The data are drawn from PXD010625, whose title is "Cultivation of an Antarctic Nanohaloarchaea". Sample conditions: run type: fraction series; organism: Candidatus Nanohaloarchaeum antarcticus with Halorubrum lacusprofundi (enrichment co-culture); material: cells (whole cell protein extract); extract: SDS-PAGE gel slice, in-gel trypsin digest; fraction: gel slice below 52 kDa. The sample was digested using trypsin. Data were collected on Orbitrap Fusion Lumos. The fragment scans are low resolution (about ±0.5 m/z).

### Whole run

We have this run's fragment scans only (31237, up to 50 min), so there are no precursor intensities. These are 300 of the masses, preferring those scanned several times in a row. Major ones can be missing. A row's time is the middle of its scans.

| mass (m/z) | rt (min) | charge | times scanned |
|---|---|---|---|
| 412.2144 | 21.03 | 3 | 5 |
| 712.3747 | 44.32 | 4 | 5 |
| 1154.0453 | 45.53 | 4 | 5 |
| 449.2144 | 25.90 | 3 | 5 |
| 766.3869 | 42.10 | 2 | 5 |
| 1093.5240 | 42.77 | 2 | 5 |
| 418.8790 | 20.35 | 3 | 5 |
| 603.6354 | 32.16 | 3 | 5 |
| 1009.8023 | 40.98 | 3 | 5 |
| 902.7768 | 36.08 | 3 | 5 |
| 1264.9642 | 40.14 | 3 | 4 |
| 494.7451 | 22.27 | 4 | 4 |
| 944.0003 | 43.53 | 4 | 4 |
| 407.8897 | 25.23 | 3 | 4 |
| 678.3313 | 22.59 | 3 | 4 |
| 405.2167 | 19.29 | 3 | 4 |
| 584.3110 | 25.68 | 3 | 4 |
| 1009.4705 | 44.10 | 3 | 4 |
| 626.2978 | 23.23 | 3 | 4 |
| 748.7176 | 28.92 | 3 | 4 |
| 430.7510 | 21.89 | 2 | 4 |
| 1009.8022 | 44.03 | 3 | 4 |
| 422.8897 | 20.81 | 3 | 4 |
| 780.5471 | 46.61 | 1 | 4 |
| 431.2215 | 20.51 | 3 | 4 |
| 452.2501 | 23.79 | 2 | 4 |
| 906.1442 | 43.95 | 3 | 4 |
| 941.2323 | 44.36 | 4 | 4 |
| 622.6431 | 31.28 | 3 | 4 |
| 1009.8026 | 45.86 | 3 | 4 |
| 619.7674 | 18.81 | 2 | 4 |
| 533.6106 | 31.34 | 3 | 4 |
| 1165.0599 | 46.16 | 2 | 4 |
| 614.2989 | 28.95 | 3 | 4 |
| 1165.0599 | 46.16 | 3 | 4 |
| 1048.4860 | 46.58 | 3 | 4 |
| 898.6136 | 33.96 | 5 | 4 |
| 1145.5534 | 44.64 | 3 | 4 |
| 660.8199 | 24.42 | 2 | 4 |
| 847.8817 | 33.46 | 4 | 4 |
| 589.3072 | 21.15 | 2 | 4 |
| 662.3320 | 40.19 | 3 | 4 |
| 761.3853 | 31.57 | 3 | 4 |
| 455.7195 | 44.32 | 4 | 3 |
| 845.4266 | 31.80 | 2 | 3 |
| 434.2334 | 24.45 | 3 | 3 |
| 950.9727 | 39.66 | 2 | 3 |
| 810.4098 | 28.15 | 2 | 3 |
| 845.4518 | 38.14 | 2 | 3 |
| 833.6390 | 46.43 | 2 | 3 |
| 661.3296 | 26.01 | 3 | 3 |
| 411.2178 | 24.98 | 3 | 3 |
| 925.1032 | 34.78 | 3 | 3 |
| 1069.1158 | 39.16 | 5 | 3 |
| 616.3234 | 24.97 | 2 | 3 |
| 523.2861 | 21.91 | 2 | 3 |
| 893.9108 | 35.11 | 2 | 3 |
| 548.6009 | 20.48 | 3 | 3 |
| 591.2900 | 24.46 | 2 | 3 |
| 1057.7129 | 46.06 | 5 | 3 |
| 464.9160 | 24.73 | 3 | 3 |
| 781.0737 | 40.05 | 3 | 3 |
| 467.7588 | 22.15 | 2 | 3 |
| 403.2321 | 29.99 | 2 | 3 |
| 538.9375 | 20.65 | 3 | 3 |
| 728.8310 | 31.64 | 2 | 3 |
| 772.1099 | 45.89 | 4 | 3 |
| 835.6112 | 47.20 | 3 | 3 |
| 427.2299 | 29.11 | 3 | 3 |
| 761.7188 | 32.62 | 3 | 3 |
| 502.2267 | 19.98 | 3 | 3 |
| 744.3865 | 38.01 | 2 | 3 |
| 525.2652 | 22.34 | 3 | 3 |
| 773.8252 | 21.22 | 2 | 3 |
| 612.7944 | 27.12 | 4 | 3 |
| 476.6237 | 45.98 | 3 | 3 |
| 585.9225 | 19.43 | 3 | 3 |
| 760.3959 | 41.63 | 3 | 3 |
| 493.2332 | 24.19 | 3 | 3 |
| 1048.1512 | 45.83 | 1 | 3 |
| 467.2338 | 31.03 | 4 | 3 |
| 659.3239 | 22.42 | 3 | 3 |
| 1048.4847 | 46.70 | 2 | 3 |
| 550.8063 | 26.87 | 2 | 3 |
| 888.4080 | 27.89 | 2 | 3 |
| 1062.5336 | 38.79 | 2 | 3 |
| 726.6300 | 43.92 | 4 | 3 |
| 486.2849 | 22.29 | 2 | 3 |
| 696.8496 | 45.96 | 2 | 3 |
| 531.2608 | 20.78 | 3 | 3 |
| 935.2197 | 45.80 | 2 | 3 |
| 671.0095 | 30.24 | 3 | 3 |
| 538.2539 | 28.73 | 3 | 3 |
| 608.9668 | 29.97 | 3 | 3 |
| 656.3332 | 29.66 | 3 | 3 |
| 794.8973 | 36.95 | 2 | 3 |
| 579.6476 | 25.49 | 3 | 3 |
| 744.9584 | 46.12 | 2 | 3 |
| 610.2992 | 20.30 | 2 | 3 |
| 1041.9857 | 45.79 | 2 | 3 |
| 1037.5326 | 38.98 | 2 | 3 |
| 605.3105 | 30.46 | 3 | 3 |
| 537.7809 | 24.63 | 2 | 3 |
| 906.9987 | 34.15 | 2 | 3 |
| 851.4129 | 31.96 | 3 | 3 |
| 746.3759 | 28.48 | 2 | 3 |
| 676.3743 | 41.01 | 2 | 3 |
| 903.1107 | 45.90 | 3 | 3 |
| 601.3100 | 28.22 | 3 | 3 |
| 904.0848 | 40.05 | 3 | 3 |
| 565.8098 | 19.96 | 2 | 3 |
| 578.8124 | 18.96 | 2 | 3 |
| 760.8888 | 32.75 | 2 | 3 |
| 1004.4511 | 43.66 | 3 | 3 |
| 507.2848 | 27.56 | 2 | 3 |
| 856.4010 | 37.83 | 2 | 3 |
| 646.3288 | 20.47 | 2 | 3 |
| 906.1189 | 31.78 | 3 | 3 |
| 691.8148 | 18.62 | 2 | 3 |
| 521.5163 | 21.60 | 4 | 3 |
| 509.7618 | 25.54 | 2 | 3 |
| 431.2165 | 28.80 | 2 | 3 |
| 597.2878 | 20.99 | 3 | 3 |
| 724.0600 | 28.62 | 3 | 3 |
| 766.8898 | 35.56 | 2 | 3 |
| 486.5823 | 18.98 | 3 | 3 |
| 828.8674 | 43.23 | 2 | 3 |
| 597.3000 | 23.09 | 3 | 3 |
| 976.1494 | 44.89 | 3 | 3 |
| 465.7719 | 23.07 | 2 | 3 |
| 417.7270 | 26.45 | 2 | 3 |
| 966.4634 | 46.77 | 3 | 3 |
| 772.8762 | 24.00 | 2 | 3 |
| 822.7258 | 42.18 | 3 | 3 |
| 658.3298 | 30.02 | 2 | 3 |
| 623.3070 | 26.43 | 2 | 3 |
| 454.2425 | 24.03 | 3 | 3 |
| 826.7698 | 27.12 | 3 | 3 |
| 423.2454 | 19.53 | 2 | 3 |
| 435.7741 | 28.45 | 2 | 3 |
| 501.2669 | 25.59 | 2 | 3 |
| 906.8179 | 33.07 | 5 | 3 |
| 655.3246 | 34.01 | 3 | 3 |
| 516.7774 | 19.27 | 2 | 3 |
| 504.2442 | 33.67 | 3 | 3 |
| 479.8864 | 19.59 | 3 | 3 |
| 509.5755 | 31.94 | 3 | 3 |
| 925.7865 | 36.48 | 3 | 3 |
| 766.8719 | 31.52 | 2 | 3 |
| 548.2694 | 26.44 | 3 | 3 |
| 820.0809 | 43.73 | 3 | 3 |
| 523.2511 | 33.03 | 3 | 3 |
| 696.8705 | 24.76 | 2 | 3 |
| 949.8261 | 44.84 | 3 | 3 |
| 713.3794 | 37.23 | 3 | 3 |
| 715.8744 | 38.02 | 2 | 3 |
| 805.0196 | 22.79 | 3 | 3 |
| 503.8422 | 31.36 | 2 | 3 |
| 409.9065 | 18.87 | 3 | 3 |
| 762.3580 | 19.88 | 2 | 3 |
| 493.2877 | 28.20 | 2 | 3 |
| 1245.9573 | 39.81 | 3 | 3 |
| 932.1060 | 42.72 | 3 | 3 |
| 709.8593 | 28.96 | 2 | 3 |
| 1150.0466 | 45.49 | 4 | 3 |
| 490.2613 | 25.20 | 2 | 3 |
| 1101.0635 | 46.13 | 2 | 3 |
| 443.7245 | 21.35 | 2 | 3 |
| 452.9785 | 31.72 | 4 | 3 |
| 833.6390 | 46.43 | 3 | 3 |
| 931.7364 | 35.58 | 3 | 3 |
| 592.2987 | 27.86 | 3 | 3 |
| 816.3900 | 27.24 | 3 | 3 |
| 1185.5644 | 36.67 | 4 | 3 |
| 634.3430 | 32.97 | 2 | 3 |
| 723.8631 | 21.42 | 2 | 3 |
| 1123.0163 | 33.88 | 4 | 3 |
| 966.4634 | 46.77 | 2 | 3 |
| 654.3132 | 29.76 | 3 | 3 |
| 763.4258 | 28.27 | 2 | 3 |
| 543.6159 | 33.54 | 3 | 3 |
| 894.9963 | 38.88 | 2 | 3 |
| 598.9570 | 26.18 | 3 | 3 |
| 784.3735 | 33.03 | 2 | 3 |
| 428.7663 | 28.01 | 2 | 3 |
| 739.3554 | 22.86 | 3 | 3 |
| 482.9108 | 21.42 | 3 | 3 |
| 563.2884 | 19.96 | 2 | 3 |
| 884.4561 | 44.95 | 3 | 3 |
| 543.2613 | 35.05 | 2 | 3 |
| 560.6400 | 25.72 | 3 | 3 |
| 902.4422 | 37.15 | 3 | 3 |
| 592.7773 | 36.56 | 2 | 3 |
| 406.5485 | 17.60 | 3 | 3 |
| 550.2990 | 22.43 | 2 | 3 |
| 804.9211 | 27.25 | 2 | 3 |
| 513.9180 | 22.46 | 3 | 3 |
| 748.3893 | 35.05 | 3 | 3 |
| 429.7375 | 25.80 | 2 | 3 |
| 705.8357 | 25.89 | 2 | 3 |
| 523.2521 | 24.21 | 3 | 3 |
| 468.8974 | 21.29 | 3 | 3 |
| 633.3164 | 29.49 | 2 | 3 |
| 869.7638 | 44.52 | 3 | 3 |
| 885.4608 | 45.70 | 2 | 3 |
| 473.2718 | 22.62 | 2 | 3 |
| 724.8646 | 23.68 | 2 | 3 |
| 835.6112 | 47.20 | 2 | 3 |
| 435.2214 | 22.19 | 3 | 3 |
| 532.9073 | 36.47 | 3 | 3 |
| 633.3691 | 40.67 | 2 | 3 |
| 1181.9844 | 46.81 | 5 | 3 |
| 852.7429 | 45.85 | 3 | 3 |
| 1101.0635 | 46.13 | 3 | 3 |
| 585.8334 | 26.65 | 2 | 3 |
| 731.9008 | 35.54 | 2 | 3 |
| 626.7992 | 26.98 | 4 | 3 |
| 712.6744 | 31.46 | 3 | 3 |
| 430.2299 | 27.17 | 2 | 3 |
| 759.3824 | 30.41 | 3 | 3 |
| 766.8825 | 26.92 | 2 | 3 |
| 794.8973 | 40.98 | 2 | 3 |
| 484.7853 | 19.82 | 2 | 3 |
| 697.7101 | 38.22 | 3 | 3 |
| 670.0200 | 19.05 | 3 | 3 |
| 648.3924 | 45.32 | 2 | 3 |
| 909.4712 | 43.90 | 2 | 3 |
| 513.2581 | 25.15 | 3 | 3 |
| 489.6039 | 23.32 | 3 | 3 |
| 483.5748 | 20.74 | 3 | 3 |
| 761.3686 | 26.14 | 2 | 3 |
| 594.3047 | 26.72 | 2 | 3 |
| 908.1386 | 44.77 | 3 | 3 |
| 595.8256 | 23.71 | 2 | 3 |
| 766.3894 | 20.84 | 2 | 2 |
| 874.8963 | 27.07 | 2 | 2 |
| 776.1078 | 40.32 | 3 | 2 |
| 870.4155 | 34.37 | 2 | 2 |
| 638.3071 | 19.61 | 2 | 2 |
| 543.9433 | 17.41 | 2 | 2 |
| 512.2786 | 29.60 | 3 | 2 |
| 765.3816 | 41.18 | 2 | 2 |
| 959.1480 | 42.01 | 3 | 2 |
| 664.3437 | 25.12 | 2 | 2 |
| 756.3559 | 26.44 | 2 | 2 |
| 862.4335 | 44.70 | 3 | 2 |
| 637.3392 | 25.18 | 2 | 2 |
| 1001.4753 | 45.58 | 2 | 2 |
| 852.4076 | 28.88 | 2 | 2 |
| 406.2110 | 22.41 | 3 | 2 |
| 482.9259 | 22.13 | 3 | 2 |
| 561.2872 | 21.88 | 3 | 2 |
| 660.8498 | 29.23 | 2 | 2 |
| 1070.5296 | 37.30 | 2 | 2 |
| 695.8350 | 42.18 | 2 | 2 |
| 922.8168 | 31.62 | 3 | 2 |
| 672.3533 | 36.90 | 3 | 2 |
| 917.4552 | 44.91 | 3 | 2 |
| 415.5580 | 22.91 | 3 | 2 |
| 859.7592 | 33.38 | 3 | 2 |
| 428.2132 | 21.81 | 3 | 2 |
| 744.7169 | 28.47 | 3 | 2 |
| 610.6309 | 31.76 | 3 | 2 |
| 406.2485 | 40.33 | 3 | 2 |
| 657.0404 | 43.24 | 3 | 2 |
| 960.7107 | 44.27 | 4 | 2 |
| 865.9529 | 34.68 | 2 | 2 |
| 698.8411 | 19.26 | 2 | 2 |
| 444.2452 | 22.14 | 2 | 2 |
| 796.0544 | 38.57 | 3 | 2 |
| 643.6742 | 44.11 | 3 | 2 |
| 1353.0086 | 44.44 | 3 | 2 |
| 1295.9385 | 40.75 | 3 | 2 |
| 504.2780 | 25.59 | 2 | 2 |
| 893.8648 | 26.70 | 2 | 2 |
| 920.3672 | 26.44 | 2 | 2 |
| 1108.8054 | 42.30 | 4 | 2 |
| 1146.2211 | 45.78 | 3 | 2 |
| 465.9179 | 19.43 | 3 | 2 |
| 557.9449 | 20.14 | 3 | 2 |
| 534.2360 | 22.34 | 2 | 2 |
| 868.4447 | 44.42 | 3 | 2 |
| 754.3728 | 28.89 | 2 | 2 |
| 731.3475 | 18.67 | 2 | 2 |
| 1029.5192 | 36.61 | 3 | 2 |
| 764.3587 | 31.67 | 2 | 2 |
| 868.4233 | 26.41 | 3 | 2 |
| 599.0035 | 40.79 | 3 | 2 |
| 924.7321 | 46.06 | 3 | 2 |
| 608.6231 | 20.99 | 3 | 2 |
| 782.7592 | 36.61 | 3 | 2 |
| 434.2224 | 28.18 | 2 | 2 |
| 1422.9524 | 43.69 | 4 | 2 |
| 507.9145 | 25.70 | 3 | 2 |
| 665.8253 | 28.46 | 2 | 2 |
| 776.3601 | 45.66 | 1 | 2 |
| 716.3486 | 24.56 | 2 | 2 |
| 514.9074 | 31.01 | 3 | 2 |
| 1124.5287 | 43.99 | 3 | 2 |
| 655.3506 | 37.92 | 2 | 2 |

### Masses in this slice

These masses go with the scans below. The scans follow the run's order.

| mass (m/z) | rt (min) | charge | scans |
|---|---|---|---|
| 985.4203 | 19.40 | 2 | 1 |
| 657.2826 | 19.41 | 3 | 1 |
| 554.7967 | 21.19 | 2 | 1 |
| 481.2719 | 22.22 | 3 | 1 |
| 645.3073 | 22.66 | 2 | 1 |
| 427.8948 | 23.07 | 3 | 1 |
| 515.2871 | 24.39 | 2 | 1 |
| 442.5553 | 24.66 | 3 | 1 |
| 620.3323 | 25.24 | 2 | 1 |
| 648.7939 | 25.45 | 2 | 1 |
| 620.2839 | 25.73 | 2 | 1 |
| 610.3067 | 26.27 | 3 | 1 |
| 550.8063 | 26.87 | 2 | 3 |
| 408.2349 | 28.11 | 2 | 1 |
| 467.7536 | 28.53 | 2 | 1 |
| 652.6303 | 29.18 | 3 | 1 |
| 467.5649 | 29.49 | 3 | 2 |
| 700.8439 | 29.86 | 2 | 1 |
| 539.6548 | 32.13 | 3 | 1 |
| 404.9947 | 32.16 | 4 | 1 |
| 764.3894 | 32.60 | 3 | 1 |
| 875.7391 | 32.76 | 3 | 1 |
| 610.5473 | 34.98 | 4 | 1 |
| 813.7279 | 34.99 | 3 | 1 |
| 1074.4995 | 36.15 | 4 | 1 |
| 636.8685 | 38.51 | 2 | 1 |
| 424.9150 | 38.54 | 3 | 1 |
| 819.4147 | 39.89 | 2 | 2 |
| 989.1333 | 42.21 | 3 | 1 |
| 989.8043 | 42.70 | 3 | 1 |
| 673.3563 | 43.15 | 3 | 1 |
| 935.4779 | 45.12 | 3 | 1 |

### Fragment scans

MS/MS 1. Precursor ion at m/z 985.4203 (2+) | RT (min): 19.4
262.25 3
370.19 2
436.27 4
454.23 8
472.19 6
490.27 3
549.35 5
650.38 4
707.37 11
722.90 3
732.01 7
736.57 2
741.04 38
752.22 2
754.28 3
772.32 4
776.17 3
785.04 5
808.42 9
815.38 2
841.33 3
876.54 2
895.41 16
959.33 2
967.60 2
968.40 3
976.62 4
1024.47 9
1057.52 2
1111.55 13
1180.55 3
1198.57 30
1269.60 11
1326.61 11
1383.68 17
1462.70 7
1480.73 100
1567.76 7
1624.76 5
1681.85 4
Likeliest peptide: GGSSGGSPGGASSESTGTGTESR
Assignment confidence: 99%
Alternative assignments: none found
Assigned peaks: y(2) at 262.25; y(5) at 549.35; y(6) at 650.38; y(7) at 707.37; y(8) at 808.42; y(9) at 895.41; y(10) at 1024.47; y(11) at 1111.55; y(12) at 1198.57; y(13) at 1269.60; y(14) at 1326.61; y(15) at 1383.68; y(16) at 1480.73; y(16)++ at 741.04; y(17) at 1567.76; y(18) at 1624.76; y(19) at 1681.85; b(7) at 490.27; b(11) at 772.32; y(12)-H2O at 1180.55; y(16)-H2O at 1462.70; y(16)-H2O++ at 732.01; b(7)-H2O at 472.19; b(11)-H2O at 754.28; b(14)-H2O at 1057.52; precursor-H2O++ at 976.62

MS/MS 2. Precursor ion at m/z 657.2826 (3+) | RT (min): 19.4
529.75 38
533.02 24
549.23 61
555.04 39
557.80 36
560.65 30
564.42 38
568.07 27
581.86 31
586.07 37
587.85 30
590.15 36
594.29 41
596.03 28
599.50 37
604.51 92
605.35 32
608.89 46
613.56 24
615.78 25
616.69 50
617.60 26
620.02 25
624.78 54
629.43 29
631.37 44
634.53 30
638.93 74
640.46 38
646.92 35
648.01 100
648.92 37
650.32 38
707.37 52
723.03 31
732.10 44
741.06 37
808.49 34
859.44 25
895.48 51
Same neutral mass as scan 1, in a different charge state and at about the same time. Shared peaks include that scan's y(5), y(6), y(7), y(8), y(9) and y(16)++.
Likeliest peptide: GGSSGGSPGGASSESTGTGTESR
Assignment confidence: 90%
Alternative assignments: none found
Assigned peaks: y(5) at 549.23; y(6) at 650.32; y(7) at 707.37; y(8) at 808.49; y(9) at 895.48; y(16)++ at 741.06; b(12) at 859.44; b(15)++ at 581.86

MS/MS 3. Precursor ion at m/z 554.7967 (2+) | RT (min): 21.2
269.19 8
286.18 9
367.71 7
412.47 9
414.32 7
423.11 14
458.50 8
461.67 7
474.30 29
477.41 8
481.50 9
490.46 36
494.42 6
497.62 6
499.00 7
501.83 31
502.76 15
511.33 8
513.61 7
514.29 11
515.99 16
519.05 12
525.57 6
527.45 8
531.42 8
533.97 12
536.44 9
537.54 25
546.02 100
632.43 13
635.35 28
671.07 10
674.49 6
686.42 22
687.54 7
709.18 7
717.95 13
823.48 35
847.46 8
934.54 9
Likeliest peptide: ERHPDVLSR
Assignment confidence: 90%
Alternative assignments: none found
Assigned peaks: y(4) at 474.30; y(6) at 686.42; y(7) at 823.48; y(7)++ at 412.47; y(8)++ at 490.46; b(2) at 286.18; b(3) at 423.11; b(5) at 635.35; b(6)++ at 367.71; b(7) at 847.46; b(8) at 934.54; b(2)-NH3 at 269.19; precursor-H2O++ at 546.02; y(6) isotope at 687.54

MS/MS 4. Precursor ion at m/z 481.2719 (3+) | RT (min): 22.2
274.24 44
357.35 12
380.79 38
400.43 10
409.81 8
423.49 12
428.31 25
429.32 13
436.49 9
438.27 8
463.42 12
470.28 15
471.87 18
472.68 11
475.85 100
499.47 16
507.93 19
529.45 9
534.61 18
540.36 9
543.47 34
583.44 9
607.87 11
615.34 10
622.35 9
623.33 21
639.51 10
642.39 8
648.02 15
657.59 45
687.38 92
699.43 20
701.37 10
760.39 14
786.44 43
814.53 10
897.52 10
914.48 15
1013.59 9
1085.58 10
Likeliest peptide: KGDKVQSGVDAPIK
Assignment confidence: 99%
Alternative assignments: none found
Assigned peaks: y(3) at 357.35; y(4) at 428.31; y(6) at 642.39; y(7) at 699.43; y(8) at 786.44; y(9) at 914.48; y(10) at 1013.59; y(13)++ at 657.59; b(10)++ at 507.93; b(11) at 1085.58; y(9)-NH3 at 897.52; b(11)++ or y(5) at 543.47

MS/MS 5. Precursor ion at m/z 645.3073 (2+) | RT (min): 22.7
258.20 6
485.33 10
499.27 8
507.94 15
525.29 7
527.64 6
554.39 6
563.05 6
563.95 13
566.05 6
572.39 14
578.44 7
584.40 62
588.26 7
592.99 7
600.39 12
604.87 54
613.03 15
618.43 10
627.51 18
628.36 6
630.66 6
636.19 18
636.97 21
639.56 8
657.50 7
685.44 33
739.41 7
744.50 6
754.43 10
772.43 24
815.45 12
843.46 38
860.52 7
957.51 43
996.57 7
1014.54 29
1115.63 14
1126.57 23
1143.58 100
Likeliest peptide: NRVDSLSANGEQ
Assignment confidence: 99%
Alternative assignments: none found
Assigned peaks: b(4) at 485.33; b(5) at 572.39; b(6) at 685.44; b(7) at 772.43; b(8) at 843.46; b(9) at 957.51; b(10) at 1014.54; b(10)++ at 507.94; b(11) at 1143.58; y(2)-H2O at 258.20; b(5)-H2O at 554.39; b(7)-H2O at 754.43; b(10)-H2O at 996.57; b(11)-NH3 at 1126.57; a(6) at 657.50; a(7) at 744.50; a(8) at 815.45; a(11) at 1115.63; precursor-H2O++ at 636.19

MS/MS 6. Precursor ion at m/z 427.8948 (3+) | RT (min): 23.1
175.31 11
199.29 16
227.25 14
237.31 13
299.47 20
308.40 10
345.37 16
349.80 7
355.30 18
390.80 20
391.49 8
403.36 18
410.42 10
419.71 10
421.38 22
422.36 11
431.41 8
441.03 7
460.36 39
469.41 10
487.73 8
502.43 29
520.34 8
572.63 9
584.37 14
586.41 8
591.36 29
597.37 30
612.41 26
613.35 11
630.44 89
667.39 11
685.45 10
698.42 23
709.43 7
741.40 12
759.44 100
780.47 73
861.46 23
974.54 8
Likeliest peptide: HGIIYTHDAVR
Assignment confidence: 99%
Alternative assignments: none found
Assigned peaks: y(1) at 175.31; y(3) at 345.37; y(4) at 460.36; y(5) at 597.37; y(5)++ at 299.47; y(6) at 698.42; y(6)++ at 349.80; y(7) at 861.46; y(7)++ at 431.41; y(8) at 974.54; y(8)++ at 487.73; b(3) at 308.40; b(4) at 421.38; b(5) at 584.37; b(6) at 685.45; b(8)++ at 469.41; b(4)-H2O at 403.36; b(6)-H2O at 667.39

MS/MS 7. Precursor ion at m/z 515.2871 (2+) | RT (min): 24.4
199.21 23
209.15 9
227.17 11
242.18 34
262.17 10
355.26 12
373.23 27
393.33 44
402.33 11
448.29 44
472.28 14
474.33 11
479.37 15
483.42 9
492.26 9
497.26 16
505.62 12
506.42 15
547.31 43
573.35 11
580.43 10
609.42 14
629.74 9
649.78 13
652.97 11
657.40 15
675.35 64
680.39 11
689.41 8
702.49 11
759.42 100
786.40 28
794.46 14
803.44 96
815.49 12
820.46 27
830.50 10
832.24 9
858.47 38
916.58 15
Likeliest peptide: LLQQVGESR
Assignment confidence: 99%
Alternative assignments: none found
Assigned peaks: y(2) at 262.17; y(4) at 448.29; y(5) at 547.31; y(6) at 675.35; y(7) at 803.44; y(7)++ at 402.33; y(8) at 916.58; b(2) at 227.17; b(3) at 355.26; b(4) at 483.42; y(3)-H2O at 373.23; y(6)-H2O at 657.40; y(7)-NH3 at 786.40; y(7)-H2O++ at 393.33; b(2)-H2O at 209.15; a(2) at 199.21; precursor-H2O++ at 506.42

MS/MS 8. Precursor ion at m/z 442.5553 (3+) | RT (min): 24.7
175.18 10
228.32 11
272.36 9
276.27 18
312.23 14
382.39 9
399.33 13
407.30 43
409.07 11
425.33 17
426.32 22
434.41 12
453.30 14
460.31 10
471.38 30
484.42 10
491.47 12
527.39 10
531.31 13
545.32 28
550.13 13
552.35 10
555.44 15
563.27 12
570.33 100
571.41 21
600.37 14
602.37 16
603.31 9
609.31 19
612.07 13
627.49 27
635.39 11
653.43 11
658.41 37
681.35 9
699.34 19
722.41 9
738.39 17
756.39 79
Likeliest peptide: SGKPTVGEYMTR
Assignment confidence: 99%
Alternative assignments: none found
Assigned peaks: y(1) at 175.18; y(2) at 276.27; y(3) at 407.30; y(4) at 570.33; y(5) at 699.34; y(6) at 756.39; y(9)++ at 527.39; b(5) at 471.38; b(7) at 627.49; b(9)++ at 460.31; y(5)-H2O at 681.35; b(5)-H2O at 453.30; y(4)-H2O or b(6)-H2O at 552.35; b(8)-H2O or y(6)-H2O at 738.39; y(4) isotope at 571.41

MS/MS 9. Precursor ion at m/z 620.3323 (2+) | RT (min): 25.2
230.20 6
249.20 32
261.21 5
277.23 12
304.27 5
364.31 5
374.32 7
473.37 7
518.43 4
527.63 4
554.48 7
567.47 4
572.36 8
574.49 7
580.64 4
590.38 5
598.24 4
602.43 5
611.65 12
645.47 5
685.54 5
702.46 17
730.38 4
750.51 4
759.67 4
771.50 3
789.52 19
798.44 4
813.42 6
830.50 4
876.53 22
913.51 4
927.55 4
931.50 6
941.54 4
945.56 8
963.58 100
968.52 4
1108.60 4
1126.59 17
Likeliest peptide: LYSSSGATVINK
Assignment confidence: 99%
Alternative assignments: none found
Assigned peaks: y(2) at 261.21; y(3) at 374.32; y(4) at 473.37; y(5) at 574.49; y(6) at 645.47; y(7) at 702.46; y(8) at 789.52; y(9) at 876.53; y(10) at 963.58; y(11) at 1126.59; b(2) at 277.23; b(3) at 364.31; y(7)-NH3 at 685.54; y(8)-H2O at 771.50; y(10)-H2O at 945.56; y(11)-H2O at 1108.60; a(2) at 249.20; precursor-H2O++ at 611.65

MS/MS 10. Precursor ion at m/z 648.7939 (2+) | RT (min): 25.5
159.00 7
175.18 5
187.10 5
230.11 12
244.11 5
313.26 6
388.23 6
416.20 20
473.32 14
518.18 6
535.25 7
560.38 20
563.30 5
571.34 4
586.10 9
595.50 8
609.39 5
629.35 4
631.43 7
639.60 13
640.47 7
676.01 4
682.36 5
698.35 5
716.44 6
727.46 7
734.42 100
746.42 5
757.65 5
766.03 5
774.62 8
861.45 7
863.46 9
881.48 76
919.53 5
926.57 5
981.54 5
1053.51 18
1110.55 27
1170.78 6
Likeliest peptide: DAGD[+57.0215]FSSSGGAIR
Assignment confidence: 70%
Alternative assignments: none found
Assigned peaks: y(1) at 175.18; y(5) at 473.32; y(6) at 560.38; y(8) at 734.42; y(9) at 881.48; y(10) at 1053.51; y(11) at 1110.55; b(2) at 187.10; b(3) at 244.11; b(5) at 563.30; y(7)-H2O at 629.35; y(8)-H2O at 716.44; y(9)-H2O at 863.46; a(2) at 159.00; a(4) at 388.23; a(5) at 535.25; b(4) or y(4) at 416.20; precursor-H2O++ at 639.60

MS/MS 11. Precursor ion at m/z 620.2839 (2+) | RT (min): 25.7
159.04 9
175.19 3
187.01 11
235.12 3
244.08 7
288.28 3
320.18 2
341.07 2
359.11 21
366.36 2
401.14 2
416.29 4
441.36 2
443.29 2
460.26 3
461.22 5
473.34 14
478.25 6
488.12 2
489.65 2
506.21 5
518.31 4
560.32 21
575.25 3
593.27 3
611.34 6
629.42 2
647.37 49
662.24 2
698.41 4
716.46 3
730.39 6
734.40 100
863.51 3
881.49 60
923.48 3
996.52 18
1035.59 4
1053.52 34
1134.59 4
Likeliest peptide: DAGDFSSSGGAIR
Assignment confidence: 99%
Alternative assignments: none found
Assigned peaks: y(1) at 175.19; y(2) at 288.28; y(4) at 416.29; y(5) at 473.34; y(6) at 560.32; y(7) at 647.37; y(8) at 734.40; y(9) at 881.49; y(9)++ at 441.36; y(10) at 996.52; y(11) at 1053.52; b(2) at 187.01; b(3) at 244.08; b(4) at 359.11; b(5) at 506.21; b(6) at 593.27; y(7)-H2O at 629.42; y(8)-H2O at 716.46; y(9)-H2O at 863.51; y(11)-H2O at 1035.59; y(11)-H2O++ at 518.31; b(4)-H2O at 341.07; b(5)-H2O at 488.12; b(6)-H2O at 575.25; b(7)-H2O at 662.24; a(2) at 159.04; a(5) at 478.25; precursor-H2O++ at 611.34

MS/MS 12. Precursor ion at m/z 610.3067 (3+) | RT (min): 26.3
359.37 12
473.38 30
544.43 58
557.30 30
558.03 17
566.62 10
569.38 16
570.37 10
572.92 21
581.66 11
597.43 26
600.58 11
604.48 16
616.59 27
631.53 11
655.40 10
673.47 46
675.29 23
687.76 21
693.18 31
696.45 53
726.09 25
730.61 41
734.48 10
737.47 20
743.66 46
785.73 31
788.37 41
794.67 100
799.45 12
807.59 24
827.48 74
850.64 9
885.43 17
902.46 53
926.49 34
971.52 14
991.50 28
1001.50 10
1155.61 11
Likeliest peptide: unidentified

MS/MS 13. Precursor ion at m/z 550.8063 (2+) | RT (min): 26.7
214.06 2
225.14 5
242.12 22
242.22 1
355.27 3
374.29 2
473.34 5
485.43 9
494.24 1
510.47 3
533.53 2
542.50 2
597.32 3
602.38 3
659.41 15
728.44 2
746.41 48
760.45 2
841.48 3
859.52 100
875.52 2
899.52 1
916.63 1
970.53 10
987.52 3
Likeliest peptide: LQLSGEVQAR
Assignment confidence: 99%
Alternative assignments: none found
Assigned peaks: y(3) at 374.29; y(4) at 473.34; y(5) at 602.38; y(6) at 659.41; y(7) at 746.41; y(8) at 859.52; y(9) at 987.52; b(2) at 242.12; b(3) at 355.27; y(7)-H2O at 728.44; y(8)-H2O at 841.48; y(9)-NH3 at 970.53; y(9)-H2O++ at 485.43; b(2)-NH3 at 225.14

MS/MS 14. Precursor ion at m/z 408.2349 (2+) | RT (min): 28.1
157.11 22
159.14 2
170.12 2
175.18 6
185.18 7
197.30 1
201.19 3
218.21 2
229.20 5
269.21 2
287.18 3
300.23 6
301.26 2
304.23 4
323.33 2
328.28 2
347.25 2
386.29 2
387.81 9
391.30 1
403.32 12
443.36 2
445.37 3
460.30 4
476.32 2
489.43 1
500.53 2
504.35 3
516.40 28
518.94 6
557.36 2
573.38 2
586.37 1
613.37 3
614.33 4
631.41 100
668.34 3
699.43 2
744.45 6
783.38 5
Likeliest peptide: ALDLVER
Assignment confidence: 98%
Alternative assignments: none found
Assigned peaks: y(1) at 175.18; y(2) at 304.23; y(3) at 403.32; y(4) at 516.40; y(5) at 631.41; y(6) at 744.45; b(2) at 185.18; b(3) at 300.23; y(2)-NH3 at 287.18; y(3)-NH3 at 386.29; y(5)-NH3 at 614.33; a(2) or y(1)-H2O at 157.11

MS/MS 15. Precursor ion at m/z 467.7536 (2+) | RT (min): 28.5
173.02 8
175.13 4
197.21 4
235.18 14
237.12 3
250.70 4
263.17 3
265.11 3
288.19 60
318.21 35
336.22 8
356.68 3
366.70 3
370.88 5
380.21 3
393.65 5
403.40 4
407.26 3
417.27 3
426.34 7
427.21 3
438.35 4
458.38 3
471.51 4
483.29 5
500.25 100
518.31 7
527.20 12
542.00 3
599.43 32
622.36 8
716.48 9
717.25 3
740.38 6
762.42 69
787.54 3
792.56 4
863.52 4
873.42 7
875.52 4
Likeliest peptide: ATYVPDIR
Assignment confidence: 95%
Alternative assignments: none found
Assigned peaks: y(1) at 175.13; y(2) at 288.19; y(4) at 500.25; y(4)++ at 250.70; y(5) at 599.43; y(6) at 762.42; y(7) at 863.52; b(2) at 173.02; b(3) at 336.22; y(4)-NH3 at 483.29; b(3)-H2O at 318.21; b(4)-H2O at 417.27; a(4) at 407.26

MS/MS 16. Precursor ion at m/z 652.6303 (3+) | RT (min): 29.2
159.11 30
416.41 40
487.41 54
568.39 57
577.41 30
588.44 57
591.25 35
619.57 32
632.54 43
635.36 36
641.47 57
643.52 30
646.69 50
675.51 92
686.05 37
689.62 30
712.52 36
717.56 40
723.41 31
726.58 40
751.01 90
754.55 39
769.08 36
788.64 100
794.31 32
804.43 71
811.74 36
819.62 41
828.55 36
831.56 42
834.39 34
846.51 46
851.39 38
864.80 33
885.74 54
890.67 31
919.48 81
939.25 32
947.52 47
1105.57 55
Likeliest peptide: WFDHHQWDESTAAAVR
Assignment confidence: 99%
Alternative assignments: none found
Assigned peaks: y(4) at 416.41; y(5) at 487.41; y(6) at 588.44; y(7) at 675.51; y(8) at 804.43; y(9) at 919.48; y(10) at 1105.57; y(12)++ at 686.05; y(13)++ at 754.55; y(14)++ at 811.74; y(15)++ at 885.74; b(5) at 723.41; b(6) at 851.39; b(9)++ at 641.47; precursor-H2O+++ at 646.69; immonium W at 159.11

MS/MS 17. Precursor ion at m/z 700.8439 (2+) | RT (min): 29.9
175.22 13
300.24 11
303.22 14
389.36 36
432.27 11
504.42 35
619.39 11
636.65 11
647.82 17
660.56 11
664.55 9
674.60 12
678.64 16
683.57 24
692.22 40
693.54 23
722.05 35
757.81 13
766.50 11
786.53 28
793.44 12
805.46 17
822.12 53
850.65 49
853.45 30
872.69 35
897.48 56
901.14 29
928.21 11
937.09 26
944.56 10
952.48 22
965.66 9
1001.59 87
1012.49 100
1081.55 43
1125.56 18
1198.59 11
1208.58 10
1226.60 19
Likeliest peptide: YREVSFDDLTR
Assignment confidence: 99%
Alternative assignments: none found
Assigned peaks: y(1) at 175.22; y(3) at 389.36; y(4) at 504.42; y(5) at 619.39; y(6) at 766.50; y(7) at 853.45; y(8) at 952.48; y(9) at 1081.55; b(7) at 897.48; b(8) at 1012.49; b(9) at 1125.56; b(10) at 1226.60; b(2)-NH3 at 303.22; b(3)-NH3 at 432.27; b(10)-H2O at 1208.58; a(10) at 1198.59; precursor-H2O++ at 692.22

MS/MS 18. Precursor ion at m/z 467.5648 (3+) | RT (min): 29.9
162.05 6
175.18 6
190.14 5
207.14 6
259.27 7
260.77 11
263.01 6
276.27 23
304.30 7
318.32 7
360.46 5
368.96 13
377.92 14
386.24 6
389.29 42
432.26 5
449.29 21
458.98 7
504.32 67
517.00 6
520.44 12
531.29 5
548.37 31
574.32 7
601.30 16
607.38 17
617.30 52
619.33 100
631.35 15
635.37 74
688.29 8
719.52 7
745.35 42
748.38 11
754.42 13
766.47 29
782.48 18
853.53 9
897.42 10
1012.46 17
Same neutral mass as scan 17, at another charge and at about the same time. The peaks in common include scan 17's b(7), b(8), y(1), y(3), y(4), y(6) and y(7).
Likeliest peptide: YREVSFDDLTR
Assignment confidence: 99%
Alternative assignments: none found
Assigned peaks: y(1) at 175.18; y(2) at 276.27; y(3) at 389.29; y(4) at 504.32; y(6) at 766.47; y(7) at 853.53; b(4) at 548.37; b(5) at 635.37; b(5)++ at 318.32; b(6) at 782.48; b(7) at 897.42; b(8) at 1012.46; y(2)-NH3 at 259.27; y(6)-H2O at 748.38; b(3)-NH3 at 432.26; b(4)-NH3 at 531.29; a(4) at 520.44; a(5) at 607.38; a(6) at 754.42; b(3) or b(7)++ at 449.29; y(5) or y(10)++ at 619.33

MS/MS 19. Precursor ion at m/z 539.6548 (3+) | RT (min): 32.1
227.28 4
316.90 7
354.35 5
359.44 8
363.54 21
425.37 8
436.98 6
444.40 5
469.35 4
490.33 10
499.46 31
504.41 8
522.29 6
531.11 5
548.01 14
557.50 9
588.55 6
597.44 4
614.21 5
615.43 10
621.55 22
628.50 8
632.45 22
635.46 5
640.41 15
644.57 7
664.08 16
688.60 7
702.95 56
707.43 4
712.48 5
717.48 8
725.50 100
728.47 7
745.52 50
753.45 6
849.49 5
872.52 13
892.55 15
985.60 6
Likeliest peptide: KYVIQLFPEPVKR
Assignment confidence: 99%
Alternative assignments: none found
Assigned peaks: y(4) at 499.46; y(5) at 628.50; y(6) at 725.50; y(6)++ at 363.54; y(7) at 872.52; y(8) at 985.60; y(9)++ at 557.50; y(10)++ at 614.21; b(4) at 504.41; b(5) at 632.45; b(5)++ at 316.90; b(6) at 745.52; b(7) at 892.55; y(6)-H2O++ at 354.35; b(5)-NH3 at 615.43; b(6)-NH3 at 728.47; a(6) at 717.48

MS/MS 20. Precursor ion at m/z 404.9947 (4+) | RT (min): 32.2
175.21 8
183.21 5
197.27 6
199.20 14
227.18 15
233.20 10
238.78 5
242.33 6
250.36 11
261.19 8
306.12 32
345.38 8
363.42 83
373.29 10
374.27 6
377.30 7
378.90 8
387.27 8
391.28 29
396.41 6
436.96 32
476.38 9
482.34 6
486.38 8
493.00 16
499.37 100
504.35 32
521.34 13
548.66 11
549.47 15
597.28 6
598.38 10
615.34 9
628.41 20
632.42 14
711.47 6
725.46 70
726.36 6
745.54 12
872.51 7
Same neutral mass as scan 19, at another charge and at about the same time. The peaks in common include that scan's b(4), b(5), b(6), y(4), y(5), y(6), y(6)++ and y(7).
Likeliest peptide: KYVIQLFPEPVKR
Assignment confidence: 99%
Alternative assignments: none found
Assigned peaks: y(1) at 175.21; y(4) at 499.37; y(4)++ at 250.36; y(5) at 628.41; y(6) at 725.46; y(6)++ at 363.42; y(7) at 872.51; y(7)++ at 436.96; b(3) at 391.28; b(4) at 504.35; b(5) at 632.42; b(6) at 745.54; y(4)-NH3 at 482.34; b(5)-NH3 at 615.34; a(4) at 476.38; b(6)++ or b(3)-H2O at 373.29; y(6) isotope at 726.36

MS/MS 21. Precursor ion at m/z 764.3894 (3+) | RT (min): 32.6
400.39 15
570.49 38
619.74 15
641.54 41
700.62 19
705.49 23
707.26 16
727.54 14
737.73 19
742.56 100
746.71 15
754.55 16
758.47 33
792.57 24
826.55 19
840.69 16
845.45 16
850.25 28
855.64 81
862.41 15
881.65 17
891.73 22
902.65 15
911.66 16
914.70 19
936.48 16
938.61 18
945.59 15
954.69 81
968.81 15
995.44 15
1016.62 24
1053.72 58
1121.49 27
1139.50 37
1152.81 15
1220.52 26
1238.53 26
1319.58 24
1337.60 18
Likeliest peptide: QGDYEDTAGSDVVVITAGIPRK
Assignment confidence: 99%
Alternative assignments: none found
Assigned peaks: y(3) at 400.39; y(5) at 570.49; y(6) at 641.54; y(7) at 742.56; y(8) at 855.64; y(9) at 954.69; y(10) at 1053.72; y(11) at 1152.81; y(16)++ at 792.57; y(17)++ at 850.25; y(18)++ at 914.70; b(11) at 1139.50; b(12) at 1238.53; b(12)++ at 619.74; b(13) at 1337.60; b(8)-H2O at 862.41; b(11)-H2O at 1121.49; b(12)-H2O at 1220.52; b(13)-H2O at 1319.58; precursor-H2O+++ at 758.47

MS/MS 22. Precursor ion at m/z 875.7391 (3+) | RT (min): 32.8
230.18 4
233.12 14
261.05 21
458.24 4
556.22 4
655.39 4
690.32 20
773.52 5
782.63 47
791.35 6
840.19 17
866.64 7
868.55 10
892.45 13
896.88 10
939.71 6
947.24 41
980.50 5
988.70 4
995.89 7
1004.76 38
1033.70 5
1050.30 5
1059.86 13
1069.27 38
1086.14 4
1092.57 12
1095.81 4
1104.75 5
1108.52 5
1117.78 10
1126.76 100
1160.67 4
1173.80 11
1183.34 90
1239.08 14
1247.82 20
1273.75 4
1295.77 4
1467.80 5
Likeliest peptide: MEIDEDTIDLRSDTVTTPSEAMR
Assignment confidence: 99%
Alternative assignments: none found
Assigned peaks: y(6) at 690.32; y(7) at 791.35; y(8) at 892.45; y(10) at 1092.57; y(14)++ at 782.63; y(15)++ at 840.19; y(16)++ at 896.88; y(17)++ at 947.24; y(18)++ at 1004.76; y(19)++ at 1069.27; y(20)++ at 1126.76; y(21)++ at 1183.34; y(22)++ at 1247.82; b(2) at 261.05; b(21)++ at 1160.67; y(20)-H2O++ at 1117.78; a(2) at 233.12; y(22)-NH3++ or y(22)-H2O++ at 1239.08

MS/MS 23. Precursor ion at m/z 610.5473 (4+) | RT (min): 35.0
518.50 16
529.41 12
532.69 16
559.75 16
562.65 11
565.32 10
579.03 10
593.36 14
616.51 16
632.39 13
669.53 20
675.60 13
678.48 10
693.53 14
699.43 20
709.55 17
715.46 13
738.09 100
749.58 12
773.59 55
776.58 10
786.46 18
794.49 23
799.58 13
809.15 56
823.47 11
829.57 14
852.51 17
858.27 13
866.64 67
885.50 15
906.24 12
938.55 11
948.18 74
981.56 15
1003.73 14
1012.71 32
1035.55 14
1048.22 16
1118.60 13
Likeliest peptide: GVTSAEYDAAGWLHEHADGALLR
Assignment confidence: 99%
Alternative assignments: none found
Assigned peaks: y(5) at 529.41; y(7) at 715.46; y(8) at 852.51; y(9) at 981.56; y(10) at 1118.60; y(11)++ at 616.51; y(12)++ at 709.55; y(13)++ at 738.09; y(14)++ at 773.59; y(15)++ at 809.15; y(16)++ at 866.64; y(17)++ at 948.18; y(18)++ at 1012.71; y(18)+++ at 675.60; y(19)++ at 1048.22; b(8) at 823.47; b(15)++ at 794.49

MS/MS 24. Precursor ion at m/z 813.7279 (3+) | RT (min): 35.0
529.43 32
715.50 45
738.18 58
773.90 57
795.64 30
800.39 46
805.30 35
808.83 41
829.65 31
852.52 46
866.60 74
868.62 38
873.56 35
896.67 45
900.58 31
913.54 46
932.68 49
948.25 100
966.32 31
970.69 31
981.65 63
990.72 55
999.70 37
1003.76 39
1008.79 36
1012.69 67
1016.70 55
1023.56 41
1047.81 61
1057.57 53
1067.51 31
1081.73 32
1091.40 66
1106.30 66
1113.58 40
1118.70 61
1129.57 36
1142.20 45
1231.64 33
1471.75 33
The same neutral mass as scan 23, in a different charge state and at about the same time. Recurring here: that scan's y(8), y(9), y(10), y(13)++, y(15)++, y(16)++, y(17)++ and y(18)++.
Likeliest peptide: GVTSAEYDAAGWLHEHADGALLR
Assignment confidence: 99%
Alternative assignments: none found
Assigned peaks: y(5) at 529.43; y(7) at 715.50; y(8) at 852.52; y(9) at 981.65; y(10) at 1118.70; y(11) at 1231.64; y(13)++ at 738.18; y(15)++ at 808.83; y(16)++ at 866.60; y(17)++ at 948.25; y(18)++ at 1012.69; y(21)++ at 1142.20

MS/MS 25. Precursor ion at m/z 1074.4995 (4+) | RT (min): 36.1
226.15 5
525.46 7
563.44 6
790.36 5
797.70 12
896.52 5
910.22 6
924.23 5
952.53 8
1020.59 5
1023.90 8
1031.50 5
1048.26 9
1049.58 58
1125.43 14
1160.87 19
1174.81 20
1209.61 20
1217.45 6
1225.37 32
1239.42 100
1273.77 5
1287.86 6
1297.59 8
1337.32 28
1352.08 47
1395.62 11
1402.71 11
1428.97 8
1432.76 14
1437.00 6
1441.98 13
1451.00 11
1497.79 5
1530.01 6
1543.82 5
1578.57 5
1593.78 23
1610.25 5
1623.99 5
Likeliest peptide: no reliable match

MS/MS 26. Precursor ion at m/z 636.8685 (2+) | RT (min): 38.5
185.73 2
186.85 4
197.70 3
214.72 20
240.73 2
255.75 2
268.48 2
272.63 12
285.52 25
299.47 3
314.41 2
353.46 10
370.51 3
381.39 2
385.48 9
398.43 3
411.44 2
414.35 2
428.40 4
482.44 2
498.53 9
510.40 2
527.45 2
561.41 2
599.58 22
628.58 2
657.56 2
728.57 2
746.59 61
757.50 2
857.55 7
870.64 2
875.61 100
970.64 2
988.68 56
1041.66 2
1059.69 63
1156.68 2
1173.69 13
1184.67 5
Likeliest peptide: VNALEFTLLPR
Assignment confidence: 99%
Alternative assignments: none found
Assigned peaks: y(2) at 272.63; y(3) at 385.48; y(4) at 498.53; y(5) at 599.58; y(6) at 746.59; y(7) at 875.61; y(8) at 988.68; y(9) at 1059.69; y(10) at 1173.69; b(3) at 285.52; b(4) at 398.43; b(5) at 527.45; y(6)-H2O at 728.57; y(7)-H2O at 857.55; y(9)-H2O at 1041.66; b(4)-NH3 at 381.39; b(6)-NH3 at 657.56; b(8)-H2O at 870.64; a(4) at 370.51

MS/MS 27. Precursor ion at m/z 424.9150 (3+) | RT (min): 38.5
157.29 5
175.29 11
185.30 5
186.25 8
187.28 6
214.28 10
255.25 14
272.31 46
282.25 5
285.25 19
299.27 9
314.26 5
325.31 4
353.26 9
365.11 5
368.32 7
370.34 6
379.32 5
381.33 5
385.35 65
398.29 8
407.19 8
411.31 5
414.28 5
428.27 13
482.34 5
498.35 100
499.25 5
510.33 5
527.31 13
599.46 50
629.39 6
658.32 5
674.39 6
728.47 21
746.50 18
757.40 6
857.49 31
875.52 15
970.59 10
Same neutral mass as scan 26, in a different charge state and at about the same time. Recurring here: scan 26's b(4), b(5), y(2), y(3), y(4), y(5), y(6) and y(7).
Likeliest peptide: VNALEFTLLPR
Assignment confidence: 99%
Alternative assignments: none found
Assigned peaks: y(1) at 175.29; y(2) at 272.31; y(3) at 385.35; y(4) at 498.35; y(5) at 599.46; y(6) at 746.50; y(7) at 875.52; b(2) at 214.28; b(3) at 285.25; b(4) at 398.29; b(5) at 527.31; b(6) at 674.39; y(3)-NH3 at 368.32; y(6)-H2O at 728.47; y(8)-H2O at 970.59; b(4)-NH3 at 381.33; b(5)-NH3 at 510.33; b(7)-H2O at 757.40; b(7)-H2O++ at 379.32; a(2) at 186.25; a(4) at 370.34; y(2)-NH3 or b(5)-H2O++ at 255.25; y(4) isotope at 499.25

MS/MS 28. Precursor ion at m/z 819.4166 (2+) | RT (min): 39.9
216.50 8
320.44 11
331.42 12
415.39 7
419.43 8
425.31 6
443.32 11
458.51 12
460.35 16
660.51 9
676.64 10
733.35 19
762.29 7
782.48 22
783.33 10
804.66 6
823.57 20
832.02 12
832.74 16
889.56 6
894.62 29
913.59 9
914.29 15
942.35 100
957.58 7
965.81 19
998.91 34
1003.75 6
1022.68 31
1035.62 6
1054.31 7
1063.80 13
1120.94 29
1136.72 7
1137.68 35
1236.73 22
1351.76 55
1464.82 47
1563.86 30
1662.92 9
Likeliest peptide: no confident match

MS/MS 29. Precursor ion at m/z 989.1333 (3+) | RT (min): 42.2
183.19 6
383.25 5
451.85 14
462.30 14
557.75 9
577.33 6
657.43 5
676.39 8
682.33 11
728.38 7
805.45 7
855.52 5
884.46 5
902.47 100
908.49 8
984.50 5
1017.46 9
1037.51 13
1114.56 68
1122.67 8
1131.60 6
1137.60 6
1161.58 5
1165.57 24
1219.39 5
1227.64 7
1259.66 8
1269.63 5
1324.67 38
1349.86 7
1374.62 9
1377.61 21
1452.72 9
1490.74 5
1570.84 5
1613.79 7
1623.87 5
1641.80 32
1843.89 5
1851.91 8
Likeliest peptide: GPIDFGDLVAHFEDGAPLPDPEVDGETR
Assignment confidence: 99%
Alternative assignments: none found
Assigned peaks: y(4) at 462.30; y(5) at 577.33; y(6) at 676.39; y(7) at 805.45; y(8) at 902.47; y(8)++ at 451.85; y(9) at 1017.46; y(10) at 1114.56; y(10)++ at 557.75; y(11) at 1227.64; y(12) at 1324.67; y(14) at 1452.72; y(17) at 1843.89; y(25)++ at 1349.86; b(4) at 383.25; b(11) at 1122.67; b(12) at 1269.63; b(15) at 1570.84; b(16) at 1641.80; b(18) at 1851.91; y(8)-H2O at 884.46; y(13)-H2O at 1377.61; b(16)-H2O at 1623.87; a(16) at 1613.79

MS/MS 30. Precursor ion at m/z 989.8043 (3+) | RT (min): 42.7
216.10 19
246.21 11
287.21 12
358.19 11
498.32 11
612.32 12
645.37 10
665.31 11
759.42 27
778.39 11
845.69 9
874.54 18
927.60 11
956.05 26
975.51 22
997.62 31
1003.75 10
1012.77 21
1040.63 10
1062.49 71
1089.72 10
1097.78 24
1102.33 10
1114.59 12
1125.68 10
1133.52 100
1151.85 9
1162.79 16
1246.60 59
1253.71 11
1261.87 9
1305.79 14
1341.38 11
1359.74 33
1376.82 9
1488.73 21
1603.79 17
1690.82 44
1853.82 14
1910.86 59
Likeliest peptide: NTAASSLEGIIGYSDELLASTDFNHDAR
Assignment confidence: 99%
Alternative assignments: none found
Assigned peaks: y(2) at 246.21; y(4) at 498.32; y(5) at 612.32; y(6) at 759.42; y(7) at 874.54; y(8) at 975.51; y(9) at 1062.49; y(10) at 1133.52; y(11) at 1246.60; y(12) at 1359.74; y(13) at 1488.73; y(14) at 1603.79; y(15) at 1690.82; y(15)++ at 845.69; y(16) at 1853.82; y(16)++ at 927.60; y(17) at 1910.86; y(17)++ at 956.05; y(18)++ at 1012.77; y(20)++ at 1097.78; y(24)++ at 1305.79; y(25)++ at 1341.38; y(26)++ at 1376.82; b(2) at 216.10; b(3) at 287.21; b(4) at 358.19; b(7) at 645.37; b(12) at 1114.59; b(11)-NH3 at 1040.63

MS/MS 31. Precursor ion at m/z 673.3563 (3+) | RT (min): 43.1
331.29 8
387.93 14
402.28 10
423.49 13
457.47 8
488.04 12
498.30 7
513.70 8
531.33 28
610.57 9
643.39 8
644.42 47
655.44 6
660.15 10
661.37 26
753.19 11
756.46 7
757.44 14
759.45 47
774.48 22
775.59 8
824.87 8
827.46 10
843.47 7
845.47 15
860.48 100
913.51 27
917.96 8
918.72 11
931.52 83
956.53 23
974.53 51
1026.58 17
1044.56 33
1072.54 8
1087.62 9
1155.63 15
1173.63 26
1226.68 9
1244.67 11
Likeliest peptide: QGISFQLAELATDIEQVR
Assignment confidence: 99%
Alternative assignments: none found
Assigned peaks: y(3) at 402.28; y(4) at 531.33; y(5) at 644.42; y(6) at 759.45; y(7) at 860.48; y(8) at 931.52; y(9) at 1044.56; y(10) at 1173.63; y(11) at 1244.67; b(6) at 661.37; b(6)++ at 331.29; b(7) at 774.48; b(7)++ at 387.93; b(8) at 845.47; b(8)++ at 423.49; b(9) at 974.53; b(9)++ at 488.04; b(10) at 1087.62; y(7)-NH3 at 843.47; y(9)-H2O at 1026.58; y(10)-H2O at 1155.63; y(11)-H2O at 1226.68; b(6)-H2O at 643.39; b(7)-H2O at 756.46; b(7)-NH3 at 757.44; b(8)-H2O at 827.46; b(9)-H2O at 956.53; y(8)-H2O or b(17)-H2O++ at 913.51; b(7) isotope at 775.59

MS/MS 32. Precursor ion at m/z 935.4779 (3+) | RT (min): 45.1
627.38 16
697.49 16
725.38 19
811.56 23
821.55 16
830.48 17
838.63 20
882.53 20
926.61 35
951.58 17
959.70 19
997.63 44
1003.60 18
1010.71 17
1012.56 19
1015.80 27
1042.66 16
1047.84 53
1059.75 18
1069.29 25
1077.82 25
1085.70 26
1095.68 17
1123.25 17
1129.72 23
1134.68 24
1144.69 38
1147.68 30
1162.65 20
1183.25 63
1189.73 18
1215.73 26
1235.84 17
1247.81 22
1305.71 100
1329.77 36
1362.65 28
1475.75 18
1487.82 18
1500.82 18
Likeliest peptide: DYADSVGGREQLAINAFADALEIIPR
Assignment confidence: 90%
Alternative assignments: none found
Assigned peaks: y(5) at 627.38; y(7) at 811.56; y(8) at 926.61; y(9) at 997.63; y(10) at 1144.69; y(11) at 1215.73; y(12) at 1329.77; y(20)++ at 1077.82; b(13) at 1362.65; b(14) at 1475.75

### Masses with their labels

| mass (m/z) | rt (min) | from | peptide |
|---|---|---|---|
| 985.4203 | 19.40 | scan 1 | GGSSGGSPGGASSESTGTGTESR |
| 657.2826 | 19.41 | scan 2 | GGSSGGSPGGASSESTGTGTESR |
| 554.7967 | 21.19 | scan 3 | ERHPDVLSR |
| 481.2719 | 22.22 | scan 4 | KGDKVQSGVDAPIK |
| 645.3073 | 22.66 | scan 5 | NRVDSLSANGEQ |
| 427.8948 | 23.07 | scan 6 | HGIIYTHDAVR |
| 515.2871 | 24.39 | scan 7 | LLQQVGESR |
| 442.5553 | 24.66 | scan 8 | SGKPTVGEYMTR |
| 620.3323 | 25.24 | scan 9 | LYSSSGATVINK |
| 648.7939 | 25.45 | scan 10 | DAGD[+57.0215]FSSSGGAIR (uncertain) |
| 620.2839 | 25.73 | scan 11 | DAGDFSSSGGAIR |
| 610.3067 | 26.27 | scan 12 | not assigned |
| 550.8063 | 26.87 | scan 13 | LQLSGEVQAR |
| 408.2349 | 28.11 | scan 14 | ALDLVER |
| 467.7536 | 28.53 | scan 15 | ATYVPDIR |
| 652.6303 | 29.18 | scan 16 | WFDHHQWDESTAAAVR |
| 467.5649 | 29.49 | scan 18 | YREVSFDDLTR |
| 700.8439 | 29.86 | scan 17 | YREVSFDDLTR |
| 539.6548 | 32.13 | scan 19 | KYVIQLFPEPVKR |
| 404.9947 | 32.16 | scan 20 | KYVIQLFPEPVKR |
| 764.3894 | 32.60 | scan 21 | QGDYEDTAGSDVVVITAGIPRK |
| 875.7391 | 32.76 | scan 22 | MEIDEDTIDLRSDTVTTPSEAMR |
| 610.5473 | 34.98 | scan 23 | GVTSAEYDAAGWLHEHADGALLR |
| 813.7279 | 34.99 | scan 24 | GVTSAEYDAAGWLHEHADGALLR |
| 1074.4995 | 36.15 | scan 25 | not assigned |
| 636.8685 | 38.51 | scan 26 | VNALEFTLLPR |
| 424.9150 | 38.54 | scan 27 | VNALEFTLLPR |
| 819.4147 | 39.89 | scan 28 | not assigned |
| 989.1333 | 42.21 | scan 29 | GPIDFGDLVAHFEDGAPLPDPEVDGETR |
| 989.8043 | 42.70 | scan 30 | NTAASSLEGIIGYSDELLASTDFNHDAR |
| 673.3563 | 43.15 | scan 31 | QGISFQLAELATDIEQVR |
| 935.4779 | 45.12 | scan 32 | DYADSVGGREQLAINAFADALEIIPR |